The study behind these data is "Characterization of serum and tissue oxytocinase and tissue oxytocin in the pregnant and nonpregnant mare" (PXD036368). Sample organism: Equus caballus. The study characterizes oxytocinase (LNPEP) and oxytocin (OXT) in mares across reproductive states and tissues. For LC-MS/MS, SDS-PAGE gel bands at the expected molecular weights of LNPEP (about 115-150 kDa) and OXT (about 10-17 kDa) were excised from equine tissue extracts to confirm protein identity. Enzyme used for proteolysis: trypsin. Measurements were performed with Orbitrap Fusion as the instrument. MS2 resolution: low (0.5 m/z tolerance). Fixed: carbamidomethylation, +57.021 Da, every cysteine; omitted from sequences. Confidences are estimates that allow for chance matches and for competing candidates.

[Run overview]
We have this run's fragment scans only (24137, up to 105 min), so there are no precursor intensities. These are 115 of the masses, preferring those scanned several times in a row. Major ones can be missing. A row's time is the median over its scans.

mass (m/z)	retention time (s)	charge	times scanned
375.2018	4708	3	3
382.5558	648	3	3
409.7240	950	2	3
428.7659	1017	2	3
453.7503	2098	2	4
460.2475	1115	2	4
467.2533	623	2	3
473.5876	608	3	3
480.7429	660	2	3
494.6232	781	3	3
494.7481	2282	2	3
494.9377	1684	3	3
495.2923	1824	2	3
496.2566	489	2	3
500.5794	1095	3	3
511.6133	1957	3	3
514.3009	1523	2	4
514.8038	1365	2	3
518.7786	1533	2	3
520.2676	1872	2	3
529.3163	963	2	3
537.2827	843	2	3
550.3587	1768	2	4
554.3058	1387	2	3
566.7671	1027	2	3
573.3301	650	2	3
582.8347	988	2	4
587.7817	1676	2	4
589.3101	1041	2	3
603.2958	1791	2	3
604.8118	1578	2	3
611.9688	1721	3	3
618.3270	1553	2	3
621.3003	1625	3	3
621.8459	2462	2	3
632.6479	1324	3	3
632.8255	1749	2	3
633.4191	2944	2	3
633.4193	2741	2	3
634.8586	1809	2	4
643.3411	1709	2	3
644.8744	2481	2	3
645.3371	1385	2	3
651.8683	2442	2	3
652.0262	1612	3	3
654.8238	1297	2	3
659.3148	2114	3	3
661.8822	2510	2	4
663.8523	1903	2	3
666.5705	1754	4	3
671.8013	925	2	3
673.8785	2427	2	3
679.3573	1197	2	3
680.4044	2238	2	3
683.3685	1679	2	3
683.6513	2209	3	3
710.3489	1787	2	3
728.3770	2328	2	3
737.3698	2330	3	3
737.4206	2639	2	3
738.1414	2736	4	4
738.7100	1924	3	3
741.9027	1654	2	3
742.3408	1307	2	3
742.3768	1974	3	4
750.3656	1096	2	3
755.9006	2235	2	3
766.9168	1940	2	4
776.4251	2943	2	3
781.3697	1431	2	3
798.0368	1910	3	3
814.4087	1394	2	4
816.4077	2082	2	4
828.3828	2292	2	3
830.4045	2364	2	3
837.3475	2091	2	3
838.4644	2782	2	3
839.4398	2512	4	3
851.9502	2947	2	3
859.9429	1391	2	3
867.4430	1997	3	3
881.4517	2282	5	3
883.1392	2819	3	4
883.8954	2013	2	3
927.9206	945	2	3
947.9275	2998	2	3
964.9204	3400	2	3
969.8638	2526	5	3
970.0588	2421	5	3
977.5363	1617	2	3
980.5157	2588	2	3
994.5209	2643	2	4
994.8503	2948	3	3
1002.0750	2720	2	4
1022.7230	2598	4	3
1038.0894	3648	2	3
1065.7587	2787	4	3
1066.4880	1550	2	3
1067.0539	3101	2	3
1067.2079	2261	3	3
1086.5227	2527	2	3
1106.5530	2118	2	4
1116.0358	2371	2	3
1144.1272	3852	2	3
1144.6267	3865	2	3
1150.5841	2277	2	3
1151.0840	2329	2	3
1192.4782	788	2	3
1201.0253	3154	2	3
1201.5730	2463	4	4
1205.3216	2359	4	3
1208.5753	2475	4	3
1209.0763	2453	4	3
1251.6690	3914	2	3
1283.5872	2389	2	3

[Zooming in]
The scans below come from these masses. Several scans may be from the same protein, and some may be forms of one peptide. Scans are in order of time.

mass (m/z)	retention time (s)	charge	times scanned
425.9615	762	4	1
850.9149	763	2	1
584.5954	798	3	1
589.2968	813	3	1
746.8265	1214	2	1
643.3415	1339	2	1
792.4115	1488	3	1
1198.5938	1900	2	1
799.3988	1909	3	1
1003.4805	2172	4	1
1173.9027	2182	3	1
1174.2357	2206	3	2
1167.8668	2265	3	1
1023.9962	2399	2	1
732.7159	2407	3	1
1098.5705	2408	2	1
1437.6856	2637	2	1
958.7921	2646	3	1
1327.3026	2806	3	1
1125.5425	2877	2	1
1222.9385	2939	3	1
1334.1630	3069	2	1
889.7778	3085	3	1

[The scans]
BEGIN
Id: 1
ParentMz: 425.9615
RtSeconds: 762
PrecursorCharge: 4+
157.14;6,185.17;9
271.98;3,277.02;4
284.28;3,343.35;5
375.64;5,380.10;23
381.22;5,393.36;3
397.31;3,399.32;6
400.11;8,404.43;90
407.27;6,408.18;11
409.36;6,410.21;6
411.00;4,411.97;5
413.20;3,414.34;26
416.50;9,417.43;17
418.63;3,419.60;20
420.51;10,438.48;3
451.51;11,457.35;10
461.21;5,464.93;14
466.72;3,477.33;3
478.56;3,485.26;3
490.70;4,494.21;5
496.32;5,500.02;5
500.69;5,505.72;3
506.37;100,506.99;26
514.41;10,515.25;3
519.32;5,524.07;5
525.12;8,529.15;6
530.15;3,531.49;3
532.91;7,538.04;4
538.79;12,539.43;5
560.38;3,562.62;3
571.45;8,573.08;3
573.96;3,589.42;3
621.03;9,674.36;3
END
Assignments:
* 477.33 = y5
* 464.93 = y9++
* 514.41 = y10++
* 571.45 = y11++
* 621.03 = y12++
* 414.34 = y12+++
* 457.35 = y13+++
* 506.37 = y14+++
* 538.79 = y15+++
* 185.17 = b2
* 461.21 = b4
* 560.38 = b5
* 674.36 = b6
* 157.14 = a2
Top hit: SPFEVNVDKAHGDASK - 99%

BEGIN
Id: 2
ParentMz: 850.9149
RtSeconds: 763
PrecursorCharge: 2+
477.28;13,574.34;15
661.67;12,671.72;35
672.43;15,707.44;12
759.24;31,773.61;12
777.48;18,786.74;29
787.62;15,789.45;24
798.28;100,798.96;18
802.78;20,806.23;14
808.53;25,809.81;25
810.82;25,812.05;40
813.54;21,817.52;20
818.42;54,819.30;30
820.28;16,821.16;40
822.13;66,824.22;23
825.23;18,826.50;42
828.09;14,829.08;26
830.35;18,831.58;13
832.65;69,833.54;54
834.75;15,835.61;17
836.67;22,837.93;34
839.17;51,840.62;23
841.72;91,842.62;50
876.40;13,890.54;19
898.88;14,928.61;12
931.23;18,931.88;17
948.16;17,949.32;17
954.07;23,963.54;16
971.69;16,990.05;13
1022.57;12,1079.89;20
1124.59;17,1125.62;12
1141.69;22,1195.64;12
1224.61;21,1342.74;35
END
Assignments:
* 477.28 = y5
* 813.54 = y8
* 928.61 = y9
* 1141.69 = y11
* 759.24 = y14++
* 1224.61 = b11
* 841.72 = precursor-H2O++
Top hit: SPFEVNVDKAHGDASK - 90%

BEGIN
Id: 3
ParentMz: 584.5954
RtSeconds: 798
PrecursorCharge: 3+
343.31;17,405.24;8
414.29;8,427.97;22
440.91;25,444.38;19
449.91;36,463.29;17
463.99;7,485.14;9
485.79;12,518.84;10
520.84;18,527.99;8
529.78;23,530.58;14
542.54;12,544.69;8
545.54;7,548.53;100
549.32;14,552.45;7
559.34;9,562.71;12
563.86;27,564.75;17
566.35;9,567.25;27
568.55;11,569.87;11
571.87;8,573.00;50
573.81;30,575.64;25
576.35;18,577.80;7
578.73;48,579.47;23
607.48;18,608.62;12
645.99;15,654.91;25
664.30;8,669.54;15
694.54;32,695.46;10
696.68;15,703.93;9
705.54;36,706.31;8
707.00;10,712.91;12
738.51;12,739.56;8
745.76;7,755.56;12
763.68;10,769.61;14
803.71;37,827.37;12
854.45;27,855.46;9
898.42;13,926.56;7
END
Assignments:
* 343.31 = y3
* 444.38 = y4
* 607.48 = y5
* 694.54 = y6
* 854.45 = y7
* 427.97 = y7++
* 463.29 = y8++
* 544.69 = y9++
* 664.30 = b6
* 827.37 = b7
* 414.29 = b7++
* 898.42 = b8
* 449.91 = b8++
* 529.78 = b9++
* 573.00 = b10++
* 654.91 = b11++
* 705.54 = b12++
* 803.71 = b14++
* 578.73 = precursor-H2O+++
* 695.46 = y6 M+1
* 855.46 = y7 M+1
Top hit: SRM(ox)DGTYACSYTPVK - 99%

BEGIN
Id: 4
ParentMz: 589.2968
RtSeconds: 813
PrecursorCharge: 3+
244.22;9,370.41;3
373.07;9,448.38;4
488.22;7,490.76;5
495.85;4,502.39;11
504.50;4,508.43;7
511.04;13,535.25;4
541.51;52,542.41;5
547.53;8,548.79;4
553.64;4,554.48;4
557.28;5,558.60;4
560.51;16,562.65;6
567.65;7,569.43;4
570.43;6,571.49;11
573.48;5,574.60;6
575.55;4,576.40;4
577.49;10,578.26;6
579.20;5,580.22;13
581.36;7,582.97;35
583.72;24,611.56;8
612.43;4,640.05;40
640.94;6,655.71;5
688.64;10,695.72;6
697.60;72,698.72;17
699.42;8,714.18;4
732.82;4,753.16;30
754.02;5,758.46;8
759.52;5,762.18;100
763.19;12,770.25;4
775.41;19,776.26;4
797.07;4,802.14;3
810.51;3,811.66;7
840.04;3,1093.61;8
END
Assignments:
* 758.46 = y6
* 1093.61 = y9
* 547.53 = y9++
* 611.56 = y10++
* 640.05 = y11++
* 697.60 = y12++
* 762.18 = y13++
* 811.66 = y14++
* 541.51 = y14+++
* 840.04 = y15++
* 560.51 = y15+++
* 244.22 = b3
* 373.07 = b4
* 488.22 = b5
* 810.51 = b15++
* 688.64 = y12-H2O++
* 753.16 = y13-H2O++
* 583.72 = precursor-H2O+++
* 759.52 = y6 M+1
Top hit: SGVEN(deam)GKPTHFTVYTK - 99%

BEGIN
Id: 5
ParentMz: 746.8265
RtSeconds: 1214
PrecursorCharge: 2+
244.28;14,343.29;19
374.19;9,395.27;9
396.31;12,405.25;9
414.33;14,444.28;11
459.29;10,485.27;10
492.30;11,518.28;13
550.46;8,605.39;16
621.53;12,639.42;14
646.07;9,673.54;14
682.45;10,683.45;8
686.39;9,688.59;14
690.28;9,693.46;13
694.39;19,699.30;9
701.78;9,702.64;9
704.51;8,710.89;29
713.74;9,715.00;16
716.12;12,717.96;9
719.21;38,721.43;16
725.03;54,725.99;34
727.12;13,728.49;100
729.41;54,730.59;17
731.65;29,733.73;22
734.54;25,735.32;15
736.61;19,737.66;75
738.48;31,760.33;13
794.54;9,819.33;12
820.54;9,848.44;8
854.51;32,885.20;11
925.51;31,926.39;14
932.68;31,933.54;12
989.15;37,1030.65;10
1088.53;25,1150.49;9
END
Compared with scan 3, the neutral mass is about 259.13 Da lighter. Recurring here: scan 3's y3, y4, y6 and y7. Shifted by that mass: scan 3's b6 to 405.25 (b4 here), b8 to 639.42 (b6 here).
Assignments:
* 343.29 = y3
* 444.28 = y4
* 694.39 = y6
* 854.51 = y7
* 925.51 = y8
* 1088.53 = y9
* 405.25 = b4
* 639.42 = b6
* 1150.49 = b10
* 737.66 = precursor-H2O++
* 926.39 = y8 M+1
Top hit: MDGTYACSYTPVK - 99%

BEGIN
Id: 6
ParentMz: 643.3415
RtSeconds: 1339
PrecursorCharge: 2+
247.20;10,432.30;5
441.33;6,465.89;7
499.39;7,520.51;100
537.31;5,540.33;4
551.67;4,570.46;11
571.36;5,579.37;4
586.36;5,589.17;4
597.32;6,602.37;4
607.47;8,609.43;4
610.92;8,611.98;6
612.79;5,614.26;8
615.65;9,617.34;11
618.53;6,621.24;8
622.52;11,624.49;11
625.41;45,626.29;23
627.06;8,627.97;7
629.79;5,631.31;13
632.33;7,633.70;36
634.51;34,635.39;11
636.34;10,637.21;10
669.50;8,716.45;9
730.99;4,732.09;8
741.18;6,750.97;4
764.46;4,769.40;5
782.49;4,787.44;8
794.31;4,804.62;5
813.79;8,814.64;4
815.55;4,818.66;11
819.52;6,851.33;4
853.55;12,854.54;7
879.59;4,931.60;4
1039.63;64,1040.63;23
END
Assignments:
* 499.39 = y5
* 570.46 = y6
* 669.50 = y7
* 782.49 = y8
* 1039.63 = y10
* 520.51 = y10++
* 247.20 = b2
* 617.34 = b5
* 716.45 = b6
* 787.44 = b7
* 769.40 = b7-H2O
* 571.36 = y6 M+1
* 1040.63 = y10 M+1
Top hit: VM(ox)PCLVAPVAGR - 90%

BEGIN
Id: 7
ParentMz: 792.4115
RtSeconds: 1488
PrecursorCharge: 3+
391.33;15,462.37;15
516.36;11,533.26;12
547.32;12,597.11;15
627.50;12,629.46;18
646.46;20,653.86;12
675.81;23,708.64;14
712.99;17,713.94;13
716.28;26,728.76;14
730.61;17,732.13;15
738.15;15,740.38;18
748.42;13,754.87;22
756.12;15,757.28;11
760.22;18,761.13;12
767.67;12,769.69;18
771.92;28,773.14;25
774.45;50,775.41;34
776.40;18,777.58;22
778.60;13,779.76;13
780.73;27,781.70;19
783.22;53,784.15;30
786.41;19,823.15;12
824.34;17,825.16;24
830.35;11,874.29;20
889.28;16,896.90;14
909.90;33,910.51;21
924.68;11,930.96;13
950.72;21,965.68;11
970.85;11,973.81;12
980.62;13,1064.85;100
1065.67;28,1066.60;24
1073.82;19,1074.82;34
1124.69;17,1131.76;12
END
Assignments:
* 547.32 = y5
* 675.81 = y12++
* 740.38 = y13++
* 1074.82 = y19++
* 1131.76 = y20++
* 1124.69 = b10
* 712.99 = b13++
* 950.72 = b17++
* 1064.85 = b19++
Top hit: INGLENRVEVGKDQEFAIDTK - 99%

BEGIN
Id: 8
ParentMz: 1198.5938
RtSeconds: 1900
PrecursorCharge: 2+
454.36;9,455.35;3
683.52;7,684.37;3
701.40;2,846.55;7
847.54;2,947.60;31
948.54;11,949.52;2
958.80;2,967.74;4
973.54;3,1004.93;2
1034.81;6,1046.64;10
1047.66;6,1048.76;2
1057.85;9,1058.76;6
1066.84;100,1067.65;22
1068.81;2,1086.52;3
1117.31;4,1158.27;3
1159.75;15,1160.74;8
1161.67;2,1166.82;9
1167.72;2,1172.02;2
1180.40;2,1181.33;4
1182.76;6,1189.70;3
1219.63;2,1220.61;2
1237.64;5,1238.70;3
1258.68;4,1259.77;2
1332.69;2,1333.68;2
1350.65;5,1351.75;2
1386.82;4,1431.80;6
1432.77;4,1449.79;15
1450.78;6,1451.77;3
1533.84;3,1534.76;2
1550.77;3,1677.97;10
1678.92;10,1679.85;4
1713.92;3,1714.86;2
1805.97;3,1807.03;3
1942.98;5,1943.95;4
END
Assignments:
* 454.36 = y4
* 683.52 = y7
* 947.60 = y9
* 1046.64 = y10
* 1159.75 = y11
* 1258.68 = y12
* 1386.82 = y13
* 1677.97 = y16
* 1805.97 = y17
* 967.74 = y18++
* 1066.84 = y20++
* 1117.31 = y21++
* 1237.64 = b11
* 1350.65 = b12
* 1449.79 = b13
* 1550.77 = b14
* 1713.92 = b15
* 1942.98 = b18
* 1057.85 = y20-H2O++
* 701.40 = b6-H2O
* 1219.63 = b11-H2O
* 1220.61 = b11-NH3
* 1332.69 = b12-H2O
* 1431.80 = b13-H2O
* 1189.70 = precursor-H2O++
* 455.35 = y4 M+1
* 684.37 = y7 M+1
* 948.54 = y9 M+1
* 1047.66 = y10 M+1
* 1160.74 = y11 M+1
* 1238.70 = b11 M+1
* 1259.77 = y12 M+1
* 1351.75 = b12 M+1
* 1450.78 = b13 M+1
* 1678.92 = y16 M+1
* 1714.86 = b15 M+1
* 1807.03 = y17 M+1
* 1943.95 = b18 M+1
Top hit: YTPTQQGSM(ox)QVLVTYGGDPIPK - 99%

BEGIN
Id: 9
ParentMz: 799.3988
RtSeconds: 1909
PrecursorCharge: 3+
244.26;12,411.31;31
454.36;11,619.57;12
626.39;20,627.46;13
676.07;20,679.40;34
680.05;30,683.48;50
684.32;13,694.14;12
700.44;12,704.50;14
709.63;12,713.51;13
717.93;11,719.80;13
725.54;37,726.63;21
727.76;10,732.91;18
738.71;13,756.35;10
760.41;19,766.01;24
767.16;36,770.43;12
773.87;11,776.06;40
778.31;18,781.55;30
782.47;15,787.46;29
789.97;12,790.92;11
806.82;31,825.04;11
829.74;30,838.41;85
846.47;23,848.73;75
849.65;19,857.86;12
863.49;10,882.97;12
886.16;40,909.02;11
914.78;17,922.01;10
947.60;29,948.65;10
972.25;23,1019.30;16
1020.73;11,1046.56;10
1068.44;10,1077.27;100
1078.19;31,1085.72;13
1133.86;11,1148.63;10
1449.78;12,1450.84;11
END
Same neutral mass as scan 8, at another charge and at about the same time. Shared peaks include scan 8's b13, y4, y7, y9 and y10.
Assignments:
* 244.26 = y2
* 454.36 = y4
* 626.39 = y6
* 683.48 = y7
* 846.47 = y8
* 947.60 = y9
* 1046.56 = y10
* 694.14 = y13++
* 863.49 = b8
* 619.57 = b11++
* 676.07 = b12++
* 1449.78 = b13
* 725.54 = b13++
* 776.06 = b14++
* 857.86 = b15++
* 886.16 = b16++
* 914.78 = b17++
* 972.25 = b18++
* 1020.73 = b19++
* 1077.27 = b20++
* 848.73 = b15-H2O++
* 767.16 = b14-H2O++ or y14++
* 684.32 = y7 M+1
* 948.65 = y9 M+1
* 1450.84 = b13 M+1
Top hit: YTPTQQGSM(ox)QVLVTYGGDPIPK - 99%

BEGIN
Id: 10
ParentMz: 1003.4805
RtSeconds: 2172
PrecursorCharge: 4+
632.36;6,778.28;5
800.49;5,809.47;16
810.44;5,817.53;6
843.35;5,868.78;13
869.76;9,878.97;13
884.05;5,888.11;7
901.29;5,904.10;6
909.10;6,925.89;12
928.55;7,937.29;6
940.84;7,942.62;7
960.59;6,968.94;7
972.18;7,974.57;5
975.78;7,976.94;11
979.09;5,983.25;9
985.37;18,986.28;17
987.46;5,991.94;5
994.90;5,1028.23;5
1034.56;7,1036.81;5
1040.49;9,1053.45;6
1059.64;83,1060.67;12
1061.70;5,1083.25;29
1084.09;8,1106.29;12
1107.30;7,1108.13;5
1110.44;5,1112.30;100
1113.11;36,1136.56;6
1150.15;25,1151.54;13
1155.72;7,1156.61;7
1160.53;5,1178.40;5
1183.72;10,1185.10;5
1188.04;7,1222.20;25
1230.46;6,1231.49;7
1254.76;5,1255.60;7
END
Assignments:
* 985.37 = y18++
* 1040.49 = y28+++
* 1112.30 = y31+++
* 1059.64 = y29+++ or b11-H2O
Top hit: FTVDTISAGQGDLM(ox)VFVEDPEGNKEEAQVTPANDKNK with an M+1 precursor - 60% or something unlisted - 40%

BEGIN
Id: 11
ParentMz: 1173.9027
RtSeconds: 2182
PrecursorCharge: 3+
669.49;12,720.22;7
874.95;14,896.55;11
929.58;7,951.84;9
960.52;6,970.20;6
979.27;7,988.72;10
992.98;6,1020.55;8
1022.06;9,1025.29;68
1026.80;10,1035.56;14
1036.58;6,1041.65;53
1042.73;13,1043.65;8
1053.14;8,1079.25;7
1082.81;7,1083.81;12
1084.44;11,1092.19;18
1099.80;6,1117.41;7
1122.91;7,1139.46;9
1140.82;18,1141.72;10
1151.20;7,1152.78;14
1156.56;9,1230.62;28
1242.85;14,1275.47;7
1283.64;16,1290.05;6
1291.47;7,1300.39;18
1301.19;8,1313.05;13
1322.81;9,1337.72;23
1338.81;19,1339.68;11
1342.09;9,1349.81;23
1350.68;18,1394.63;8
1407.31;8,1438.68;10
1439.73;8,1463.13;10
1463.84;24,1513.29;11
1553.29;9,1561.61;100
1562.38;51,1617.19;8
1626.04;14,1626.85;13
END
Assignments:
* 896.55 = y8
* 1025.29 = y9
* 1337.72 = y12
* 669.49 = y12++
* 1438.68 = y13
* 1020.55 = y18++
* 1099.80 = y20++
* 1242.85 = y23++
* 1300.39 = y24++
* 1349.81 = y25++
* 1463.13 = y27++
* 1561.61 = y29++
* 1626.04 = y30++
* 1084.44 = y30+++
* 1117.41 = y31+++
* 1322.81 = b13
* 1041.65 = b20++
* 1092.19 = b21++
* 1140.82 = b22++
* 1313.05 = b25++
* 1338.81 = y12 M+1
* 1439.73 = y13 M+1
Top hit: GLVEPVNIVDNGDGTHTVTYTPSQEGPYM(ox)VSVK - 90%

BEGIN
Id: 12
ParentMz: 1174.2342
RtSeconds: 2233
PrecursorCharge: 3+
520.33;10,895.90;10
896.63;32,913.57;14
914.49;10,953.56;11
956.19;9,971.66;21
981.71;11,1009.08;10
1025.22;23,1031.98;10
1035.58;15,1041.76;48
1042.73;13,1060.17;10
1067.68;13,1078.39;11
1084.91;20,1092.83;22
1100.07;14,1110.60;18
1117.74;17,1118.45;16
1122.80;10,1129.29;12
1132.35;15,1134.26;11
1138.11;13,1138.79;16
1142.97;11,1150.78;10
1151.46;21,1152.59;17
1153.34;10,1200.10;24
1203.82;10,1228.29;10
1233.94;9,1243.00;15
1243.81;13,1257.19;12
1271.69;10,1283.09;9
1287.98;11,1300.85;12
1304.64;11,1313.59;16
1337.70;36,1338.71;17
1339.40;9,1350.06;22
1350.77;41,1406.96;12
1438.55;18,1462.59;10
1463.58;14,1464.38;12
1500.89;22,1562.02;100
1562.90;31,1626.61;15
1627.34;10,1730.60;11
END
Compared with scan 11, the neutral mass is about 0.99 Da heavier. Shared peaks include scan 11's y9, y12, y13, y23++, y24++, y25++, y29++ and y31+++.
Assignments:
* 896.63 = y8
* 1025.22 = y9
* 1153.34 = y10
* 1337.70 = y12
* 1438.55 = y13
* 1243.00 = y23++
* 1300.85 = y24++
* 1350.06 = y25++
* 1406.96 = y26++
* 1562.02 = y29++
* 1626.61 = y30++
* 1117.74 = y31+++
* 1151.46 = b11
* 1092.83 = b21++
* 1462.59 = b28-H2O++
* 1041.76 = b20++ or y29+++
* 1463.58 = y27++ or b15-H2O
* 1152.59 = b11 M+1
* 1338.71 = y12 M+1
Top hit: GLVEPVNIVDN(deam)GDGTHTVTYTPSQEGPYM(ox)VSVK - 60% or something unlisted - 40%

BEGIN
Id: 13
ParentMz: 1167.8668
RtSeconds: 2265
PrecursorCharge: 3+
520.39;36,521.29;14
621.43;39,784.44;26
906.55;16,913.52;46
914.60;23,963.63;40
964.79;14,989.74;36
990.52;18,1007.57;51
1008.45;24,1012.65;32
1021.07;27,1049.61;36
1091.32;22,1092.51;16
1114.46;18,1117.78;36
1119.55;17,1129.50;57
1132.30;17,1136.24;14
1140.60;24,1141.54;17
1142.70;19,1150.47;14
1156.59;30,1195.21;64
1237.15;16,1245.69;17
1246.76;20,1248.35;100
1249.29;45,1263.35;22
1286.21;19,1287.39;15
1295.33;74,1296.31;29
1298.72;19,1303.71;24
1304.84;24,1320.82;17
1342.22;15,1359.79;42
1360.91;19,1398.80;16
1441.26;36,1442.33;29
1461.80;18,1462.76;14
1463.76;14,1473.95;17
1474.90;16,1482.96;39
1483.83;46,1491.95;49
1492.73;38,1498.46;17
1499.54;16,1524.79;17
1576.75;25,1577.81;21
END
Assignments:
* 520.39 = y4
* 621.43 = y5
* 784.44 = y6
* 913.52 = y7
* 1012.65 = y8
* 1140.60 = y9
* 1303.71 = y10
* 1461.80 = y12
* 1576.75 = y13
* 989.74 = y17++
* 1119.55 = y19++
* 1248.35 = y21++
* 1298.72 = y22++
* 1342.22 = y23++
* 1498.46 = y27++
* 906.55 = b10
* 1007.57 = b11
* 1524.79 = b15
* 963.63 = b19++
* 1021.07 = b20++
* 1049.61 = b21++
* 1245.69 = b24++
* 1295.33 = b25++
* 1359.79 = b26++
* 1441.26 = b27++
* 1491.95 = b28++
* 1091.32 = b22-H2O++
* 1286.21 = b25-H2O++
* 1482.96 = b28-H2O++
* 521.29 = y4 M+1
* 914.60 = y7 M+1
* 1008.45 = b11 M+1
* 1141.54 = y9 M+1
* 1304.84 = y10 M+1
* 1462.76 = y12 M+1
* 1577.81 = y13 M+1
Top hit: AHIANPSGASTPCFITDNADGTYQVEYTPFEK - 99%

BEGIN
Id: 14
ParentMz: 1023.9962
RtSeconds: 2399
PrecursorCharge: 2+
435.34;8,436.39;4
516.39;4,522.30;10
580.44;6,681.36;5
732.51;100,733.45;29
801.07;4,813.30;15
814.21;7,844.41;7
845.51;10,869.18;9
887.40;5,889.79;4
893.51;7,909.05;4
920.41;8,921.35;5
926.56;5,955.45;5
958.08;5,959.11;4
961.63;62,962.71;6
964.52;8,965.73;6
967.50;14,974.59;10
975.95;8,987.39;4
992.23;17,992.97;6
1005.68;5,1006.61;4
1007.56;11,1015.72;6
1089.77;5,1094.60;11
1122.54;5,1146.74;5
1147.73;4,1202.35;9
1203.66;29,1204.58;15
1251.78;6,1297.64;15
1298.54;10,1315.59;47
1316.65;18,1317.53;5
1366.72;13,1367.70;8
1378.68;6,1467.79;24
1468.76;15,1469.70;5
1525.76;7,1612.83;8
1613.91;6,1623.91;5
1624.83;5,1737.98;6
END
Assignments:
* 435.34 = y3
* 522.30 = y4
* 732.51 = y6
* 845.51 = y7
* 974.59 = y8
* 1146.74 = y10
* 1203.66 = y11
* 1366.72 = y12
* 1467.79 = y13
* 1623.91 = y15
* 869.18 = y16++
* 580.44 = b5
* 681.36 = b6
* 844.41 = b7
* 1315.59 = b12
* 1525.76 = b14
* 1612.83 = b15
* 1297.64 = b12-H2O
* 733.45 = y6 M+1
* 1147.73 = y10 M+1
* 1204.58 = y11 M+1
* 1298.54 = b12-H2O M+1
* 1316.65 = b12 M+1
* 1367.70 = y12 M+1
* 1468.76 = y13 M+1
* 1613.91 = b15 M+1
* 1624.83 = y15 M+1
Top hit: YM(ox)IGVTYGGDEIPLSPYR - 99%

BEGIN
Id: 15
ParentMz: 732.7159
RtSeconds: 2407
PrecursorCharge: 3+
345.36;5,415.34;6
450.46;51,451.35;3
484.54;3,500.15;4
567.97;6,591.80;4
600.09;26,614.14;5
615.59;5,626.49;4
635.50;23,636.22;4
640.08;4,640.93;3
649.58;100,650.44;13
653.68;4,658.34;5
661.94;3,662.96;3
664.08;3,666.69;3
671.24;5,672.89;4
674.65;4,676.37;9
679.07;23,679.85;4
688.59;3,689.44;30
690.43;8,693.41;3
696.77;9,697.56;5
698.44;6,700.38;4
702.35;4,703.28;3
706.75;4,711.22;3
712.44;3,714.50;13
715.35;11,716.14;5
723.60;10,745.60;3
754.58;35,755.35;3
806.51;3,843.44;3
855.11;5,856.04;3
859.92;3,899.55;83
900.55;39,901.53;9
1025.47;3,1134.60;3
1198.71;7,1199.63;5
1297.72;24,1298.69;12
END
Assignments:
* 689.44 = y6
* 899.55 = y8
* 450.46 = y8++
* 696.77 = y12++
* 676.37 = y18+++
* 635.50 = b6
* 1198.71 = b11
* 600.09 = b11++
* 1297.72 = b12
* 649.58 = b12++
* 754.58 = b14++
* 690.43 = y6 M+1
* 900.55 = y8 M+1
* 1199.63 = b11 M+1
* 1298.69 = b12 M+1
Top hit: GLHVVEVAYDDVPIPNSPFK - 90%

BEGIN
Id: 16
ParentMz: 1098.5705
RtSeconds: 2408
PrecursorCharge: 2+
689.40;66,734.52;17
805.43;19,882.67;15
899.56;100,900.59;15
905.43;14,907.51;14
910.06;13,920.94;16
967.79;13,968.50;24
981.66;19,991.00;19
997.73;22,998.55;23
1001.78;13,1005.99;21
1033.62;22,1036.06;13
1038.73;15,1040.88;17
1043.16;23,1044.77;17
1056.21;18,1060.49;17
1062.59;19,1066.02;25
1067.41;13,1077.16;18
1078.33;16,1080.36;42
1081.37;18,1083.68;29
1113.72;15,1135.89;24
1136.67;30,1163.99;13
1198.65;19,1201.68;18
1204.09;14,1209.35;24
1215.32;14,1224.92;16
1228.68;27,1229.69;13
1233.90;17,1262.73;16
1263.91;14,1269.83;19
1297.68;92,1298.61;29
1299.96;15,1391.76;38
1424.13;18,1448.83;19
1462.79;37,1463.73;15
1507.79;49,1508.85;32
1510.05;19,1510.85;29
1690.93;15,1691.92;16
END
Same neutral mass as scan 15, in a different charge state and at about the same time. The peaks in common include scan 15's b11, b12, y6 and y8.
Assignments:
* 689.40 = y6
* 899.56 = y8
* 998.55 = y9
* 1113.72 = y10
* 1228.68 = y11
* 1391.76 = y12
* 1462.79 = y13
* 1690.93 = y15
* 734.52 = b7
* 805.43 = b8
* 968.50 = b9
* 1083.68 = b10
* 1198.65 = b11
* 1297.68 = b12
* 1507.79 = b14
* 900.59 = y8 M+1
* 1229.69 = y11 M+1
* 1298.61 = b12 M+1
* 1463.73 = y13 M+1
* 1508.85 = b14 M+1
* 1691.92 = y15 M+1
Top hit: GLHVVEVAYDDVPIPNSPFK - 90%

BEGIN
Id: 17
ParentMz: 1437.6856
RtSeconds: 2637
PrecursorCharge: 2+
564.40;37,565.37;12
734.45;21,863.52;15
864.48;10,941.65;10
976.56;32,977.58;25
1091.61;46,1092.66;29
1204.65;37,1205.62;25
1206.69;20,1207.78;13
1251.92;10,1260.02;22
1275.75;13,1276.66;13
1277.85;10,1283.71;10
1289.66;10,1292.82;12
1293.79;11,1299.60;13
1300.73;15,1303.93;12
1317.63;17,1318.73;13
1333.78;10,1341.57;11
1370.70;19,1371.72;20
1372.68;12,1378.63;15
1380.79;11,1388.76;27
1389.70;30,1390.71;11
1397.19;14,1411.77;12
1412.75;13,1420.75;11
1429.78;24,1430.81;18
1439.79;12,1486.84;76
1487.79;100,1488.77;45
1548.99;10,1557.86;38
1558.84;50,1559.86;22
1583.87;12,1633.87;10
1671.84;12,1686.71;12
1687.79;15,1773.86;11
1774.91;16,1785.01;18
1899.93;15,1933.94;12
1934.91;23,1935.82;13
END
Assignments:
* 564.40 = y6
* 734.45 = y8
* 863.52 = y9
* 976.56 = y10
* 1091.61 = y11
* 1204.65 = y12
* 1275.75 = y13
* 1429.78 = y15
* 1486.84 = y16
* 1557.86 = y17
* 1773.86 = y19
* 1933.94 = y20
* 941.65 = b10
* 1317.63 = b13
* 1388.76 = b14
* 1411.77 = y15-H2O
* 1412.75 = y15-NH3
* 1299.60 = b13-H2O
* 1370.70 = b14-H2O
* 1289.66 = a13
* 565.37 = y6 M+1
* 864.48 = y9 M+1
* 977.58 = y10 M+1
* 1092.66 = y11 M+1
* 1205.62 = y12 M+1
* 1318.73 = b13 M+1
* 1430.81 = y15 M+1
Top hit: VGEAGLLSVDCSEAGPGALDLEAVSDSGAK - 90%

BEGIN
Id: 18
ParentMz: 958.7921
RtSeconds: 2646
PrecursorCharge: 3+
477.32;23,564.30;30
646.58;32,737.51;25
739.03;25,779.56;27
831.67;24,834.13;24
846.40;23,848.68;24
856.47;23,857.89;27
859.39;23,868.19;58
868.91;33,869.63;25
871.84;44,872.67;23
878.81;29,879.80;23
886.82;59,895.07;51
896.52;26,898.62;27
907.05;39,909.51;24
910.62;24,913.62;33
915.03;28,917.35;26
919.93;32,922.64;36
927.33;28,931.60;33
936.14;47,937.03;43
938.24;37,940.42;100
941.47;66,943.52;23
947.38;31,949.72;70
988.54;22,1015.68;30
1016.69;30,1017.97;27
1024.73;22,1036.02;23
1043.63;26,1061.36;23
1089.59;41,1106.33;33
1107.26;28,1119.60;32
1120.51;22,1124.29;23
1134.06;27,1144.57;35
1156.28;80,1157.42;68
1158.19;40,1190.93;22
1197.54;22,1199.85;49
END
Assignments:
* 477.32 = y5
* 564.30 = y6
* 779.56 = y17++
* 1106.33 = b23++
* 1156.28 = b24++
* 1199.85 = b25++
* 846.40 = y9-NH3
Top hit: VGEAGLLSVDCSEAGPGALDLEAVSDSGAK - 60% or something unlisted - 40%

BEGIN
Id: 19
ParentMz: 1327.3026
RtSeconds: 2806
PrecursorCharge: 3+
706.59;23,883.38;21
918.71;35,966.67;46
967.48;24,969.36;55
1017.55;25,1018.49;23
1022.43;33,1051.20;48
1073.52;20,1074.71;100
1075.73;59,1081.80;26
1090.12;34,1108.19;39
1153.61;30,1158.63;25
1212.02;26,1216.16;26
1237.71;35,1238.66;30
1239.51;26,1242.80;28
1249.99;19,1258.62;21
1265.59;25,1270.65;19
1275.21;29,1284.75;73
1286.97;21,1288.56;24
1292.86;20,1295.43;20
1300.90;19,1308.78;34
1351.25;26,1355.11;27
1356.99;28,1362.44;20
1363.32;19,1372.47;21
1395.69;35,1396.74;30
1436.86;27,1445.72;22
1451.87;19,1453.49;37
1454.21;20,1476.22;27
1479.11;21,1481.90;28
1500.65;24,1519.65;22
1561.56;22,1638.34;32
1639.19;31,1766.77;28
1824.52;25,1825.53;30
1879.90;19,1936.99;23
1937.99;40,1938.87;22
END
Assignments:
* 1017.55 = y10
* 1074.71 = y11
* 1237.71 = y12
* 1308.78 = y13
* 1395.69 = y14
* 1937.99 = y20
* 969.36 = y20++
* 1051.20 = y21++
* 1108.19 = y22++
* 1481.90 = y28++
* 1638.34 = y31++
* 883.38 = b15++
* 1879.90 = b16
* 1022.43 = b17++
* 1372.47 = b25++
* 1453.49 = b26++
* 1075.73 = y11 M+1
* 1238.66 = y12 M+1
* 1396.74 = y14 M+1
* 1938.87 = y20 M+1
Top hit: YM(ox)GSHIPESPLQFYVNYPN(deam)SGSVSAYGPGLVYGVANK - 65% or something unlisted - 35%

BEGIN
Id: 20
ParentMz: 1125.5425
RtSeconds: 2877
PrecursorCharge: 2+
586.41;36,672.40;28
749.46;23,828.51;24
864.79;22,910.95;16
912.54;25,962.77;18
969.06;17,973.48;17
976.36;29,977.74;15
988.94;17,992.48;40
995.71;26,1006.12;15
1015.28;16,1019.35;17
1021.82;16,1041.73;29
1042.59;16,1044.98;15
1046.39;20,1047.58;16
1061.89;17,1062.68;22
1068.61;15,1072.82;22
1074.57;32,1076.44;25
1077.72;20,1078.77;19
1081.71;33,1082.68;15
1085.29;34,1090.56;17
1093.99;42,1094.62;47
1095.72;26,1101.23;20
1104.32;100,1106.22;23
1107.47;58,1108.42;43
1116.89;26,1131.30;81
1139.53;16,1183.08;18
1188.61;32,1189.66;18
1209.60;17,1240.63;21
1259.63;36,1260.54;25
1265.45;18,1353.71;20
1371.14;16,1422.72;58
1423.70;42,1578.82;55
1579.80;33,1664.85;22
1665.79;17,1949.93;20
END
Assignments:
* 586.41 = y6
* 749.46 = y7
* 912.54 = y8
* 1188.61 = y10
* 1259.63 = y11
* 1422.72 = y12
* 1578.82 = y14
* 977.74 = y17++
* 1006.12 = y18++
* 672.40 = b6
* 828.51 = b8
* 1062.68 = b10
* 1209.60 = b11
* 1664.85 = b14
* 1949.93 = b17
* 973.48 = b9-H2O
* 1116.89 = precursor-H2O++
* 1189.66 = y10 M+1
* 1260.54 = y11 M+1
* 1423.70 = y12 M+1
* 1579.80 = y14 M+1
* 1665.79 = b14 M+1
Top hit: (pyro)-QKGFLDGVYAFEYYPSTPGK - 99%

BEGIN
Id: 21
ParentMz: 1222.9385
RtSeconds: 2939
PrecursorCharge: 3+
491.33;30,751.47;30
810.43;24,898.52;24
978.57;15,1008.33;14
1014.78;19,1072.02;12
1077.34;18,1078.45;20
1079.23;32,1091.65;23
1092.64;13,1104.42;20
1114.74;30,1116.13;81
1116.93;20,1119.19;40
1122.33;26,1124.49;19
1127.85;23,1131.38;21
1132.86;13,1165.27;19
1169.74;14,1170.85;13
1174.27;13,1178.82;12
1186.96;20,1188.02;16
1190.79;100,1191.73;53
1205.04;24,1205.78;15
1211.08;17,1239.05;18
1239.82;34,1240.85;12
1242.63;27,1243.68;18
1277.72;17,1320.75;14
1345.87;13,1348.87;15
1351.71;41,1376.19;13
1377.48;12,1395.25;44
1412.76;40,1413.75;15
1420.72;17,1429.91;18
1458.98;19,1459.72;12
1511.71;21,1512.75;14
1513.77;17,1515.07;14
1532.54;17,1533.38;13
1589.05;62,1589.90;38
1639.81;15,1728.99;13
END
Assignments:
* 491.33 = y4
* 751.47 = y6
* 898.52 = y7
* 1114.74 = y9
* 1242.63 = y10
* 1412.76 = y12
* 1513.77 = y13
* 1728.99 = y16
* 1014.78 = y19++
* 1078.45 = y21++
* 1239.05 = y24++
* 1515.07 = y30++
* 810.43 = b9
* 978.57 = b11
* 1091.65 = b12
* 1190.79 = b13
* 1277.72 = b14
* 1348.87 = b15
* 1511.71 = b16
* 1639.81 = b18
* 1458.98 = b31++
* 1532.54 = b32++
* 1589.05 = b33++
* 1119.19 = b25-H2O++
* 1376.19 = b30-H2O++
* 1320.75 = b29++ or a15
* 1092.64 = b12 M+1
* 1191.73 = b13 M+1
* 1243.68 = y10 M+1
* 1413.75 = y12 M+1
* 1512.75 = b16 M+1
Top hit: VGEPGQAGNPALVSAYGAGLEGGTTGIQSEFFINTTR - 90%

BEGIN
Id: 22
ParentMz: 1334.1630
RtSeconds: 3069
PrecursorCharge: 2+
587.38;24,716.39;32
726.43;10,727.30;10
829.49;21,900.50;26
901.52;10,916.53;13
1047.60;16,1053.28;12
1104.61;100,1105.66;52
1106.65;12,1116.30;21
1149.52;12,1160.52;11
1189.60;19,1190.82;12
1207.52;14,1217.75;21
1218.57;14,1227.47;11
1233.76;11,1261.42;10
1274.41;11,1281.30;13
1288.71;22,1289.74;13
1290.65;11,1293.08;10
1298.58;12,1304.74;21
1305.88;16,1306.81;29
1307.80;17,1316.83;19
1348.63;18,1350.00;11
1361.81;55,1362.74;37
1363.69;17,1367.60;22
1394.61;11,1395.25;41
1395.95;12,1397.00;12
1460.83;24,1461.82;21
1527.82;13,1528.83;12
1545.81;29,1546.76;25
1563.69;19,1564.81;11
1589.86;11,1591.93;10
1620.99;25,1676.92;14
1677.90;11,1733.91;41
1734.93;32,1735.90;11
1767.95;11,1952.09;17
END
Assignments:
* 587.38 = y6
* 716.39 = y7
* 829.49 = y8
* 900.50 = y9
* 1047.60 = y10
* 1104.61 = y11
* 1217.75 = y12
* 1304.74 = y13
* 1361.81 = y14
* 1460.83 = y15
* 1589.86 = y16
* 1676.92 = y17
* 1733.91 = y18
* 1207.52 = b12
* 1306.81 = b13
* 1563.69 = b16
* 1767.95 = b18
* 1952.09 = b20
* 916.53 = b9-H2O
* 1189.60 = b12-H2O
* 1288.71 = b13-H2O
* 1545.81 = b16-H2O
* 901.52 = y9 M+1
* 1105.66 = y11 M+1
* 1218.57 = y12 M+1
* 1289.74 = b13-H2O M+1
* 1305.88 = y13 M+1
* 1307.80 = b13 M+1
* 1362.74 = y14 M+1
* 1461.82 = y15 M+1
* 1546.76 = b16-H2O M+1
* 1564.81 = b16 M+1
* 1677.90 = y17 M+1
* 1734.93 = y18 M+1
Top hit: SADFVVESVGSEVGSLGFAIEGPSQAK - 99%

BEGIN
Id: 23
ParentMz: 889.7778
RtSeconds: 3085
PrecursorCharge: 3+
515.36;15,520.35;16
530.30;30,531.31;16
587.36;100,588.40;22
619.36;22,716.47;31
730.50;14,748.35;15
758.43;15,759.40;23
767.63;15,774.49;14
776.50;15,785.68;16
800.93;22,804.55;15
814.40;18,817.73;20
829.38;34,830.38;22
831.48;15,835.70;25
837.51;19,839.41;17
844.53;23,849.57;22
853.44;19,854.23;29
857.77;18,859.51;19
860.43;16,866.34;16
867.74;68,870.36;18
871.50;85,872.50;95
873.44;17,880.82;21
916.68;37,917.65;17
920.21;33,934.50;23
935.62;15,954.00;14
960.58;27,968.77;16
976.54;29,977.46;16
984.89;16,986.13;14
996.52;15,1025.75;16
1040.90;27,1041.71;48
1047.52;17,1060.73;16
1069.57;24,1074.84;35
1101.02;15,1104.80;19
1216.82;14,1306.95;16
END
Same neutral mass as scan 22, at another charge and at about the same time. The peaks in common include scan 22's y6, y7, y8 and y10.
Assignments:
* 530.30 = y5
* 587.36 = y6
* 716.47 = y7
* 829.38 = y8
* 1047.52 = y10
* 867.74 = y18++
* 960.58 = y20++
* 1074.84 = y22++
* 520.35 = b5
* 619.36 = b6
* 748.35 = b7
* 934.50 = b9
* 920.21 = b19++
* 976.54 = b20++
* 1069.57 = b22++
* 1216.82 = b25-H2O++
* 588.40 = y6 M+1
* 830.38 = y8 M+1
* 935.62 = b9 M+1
Top hit: SADFVVESVGSEVGSLGFAIEGPSQAK - 99%

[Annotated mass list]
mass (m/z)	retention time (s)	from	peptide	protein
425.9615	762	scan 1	SPFEVNVDKAHGDASK	FLNB
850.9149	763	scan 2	SPFEVNVDKAHGDASK	FLNB
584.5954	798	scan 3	SRM(ox)DGTYACSYTPVK	FLNB
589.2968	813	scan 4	SGVEN(deam)GKPTHFTVYTK	FLNB
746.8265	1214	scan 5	MDGTYACSYTPVK	FLNB
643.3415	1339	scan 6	VM(ox)PCLVAPVAGR	FLNB
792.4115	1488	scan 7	INGLENRVEVGKDQEFAIDTK	FLNB
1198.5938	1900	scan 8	YTPTQQGSM(ox)QVLVTYGGDPIPK	FLNB
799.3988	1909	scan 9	YTPTQQGSM(ox)QVLVTYGGDPIPK	FLNB
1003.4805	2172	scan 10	FTVDTISAGQGDLM(ox)VFVEDPEGNKEEAQVTPANDKNK with an M+1 precursor (uncertain)	FLNB, if the peptide is right
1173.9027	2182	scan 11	GLVEPVNIVDNGDGTHTVTYTPSQEGPYM(ox)VSVK	FLNB
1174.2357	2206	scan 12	GLVEPVNIVDN(deam)GDGTHTVTYTPSQEGPYM(ox)VSVK (uncertain)	FLNB, if the peptide is right
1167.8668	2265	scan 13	AHIANPSGASTPCFITDNADGTYQVEYTPFEK	FLNB
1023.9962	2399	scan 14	YM(ox)IGVTYGGDEIPLSPYR	FLNB
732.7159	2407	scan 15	GLHVVEVAYDDVPIPNSPFK	FLNB
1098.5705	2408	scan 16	GLHVVEVAYDDVPIPNSPFK	FLNB
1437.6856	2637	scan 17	VGEAGLLSVDCSEAGPGALDLEAVSDSGAK	FLNB
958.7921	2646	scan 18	VGEAGLLSVDCSEAGPGALDLEAVSDSGAK (uncertain)	FLNB, if the peptide is right
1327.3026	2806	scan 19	YM(ox)GSHIPESPLQFYVNYPN(deam)SGSVSAYGPGLVYGVANK (uncertain)	FLNB, if the peptide is right
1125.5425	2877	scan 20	(pyro)-QKGFLDGVYAFEYYPSTPGK	FLNB
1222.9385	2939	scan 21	VGEPGQAGNPALVSAYGAGLEGGTTGIQSEFFINTTR	FLNB
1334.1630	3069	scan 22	SADFVVESVGSEVGSLGFAIEGPSQAK	FLNB
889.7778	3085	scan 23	SADFVVESVGSEVGSLGFAIEGPSQAK	FLNB

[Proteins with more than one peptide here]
- Scans 1, 2, 3, 4, 5, 6, 7, 8, 9, 11, 13, 14, 15, 16, 17, 20, 21, 22 and 23: 15 peptides of Filamin B (FLNB, A0A5F5PVA4). These scans cover residues 341-356, 503-522, 567-593, 698-712, 858-873, 910-931, 949-969, 988-999, 1148-1177, 1268-1319, 1495-1527, 1619-1636 and 2406-2442 of its 2633 residues. Scans 10, 12, 18 and 19 may belong here too.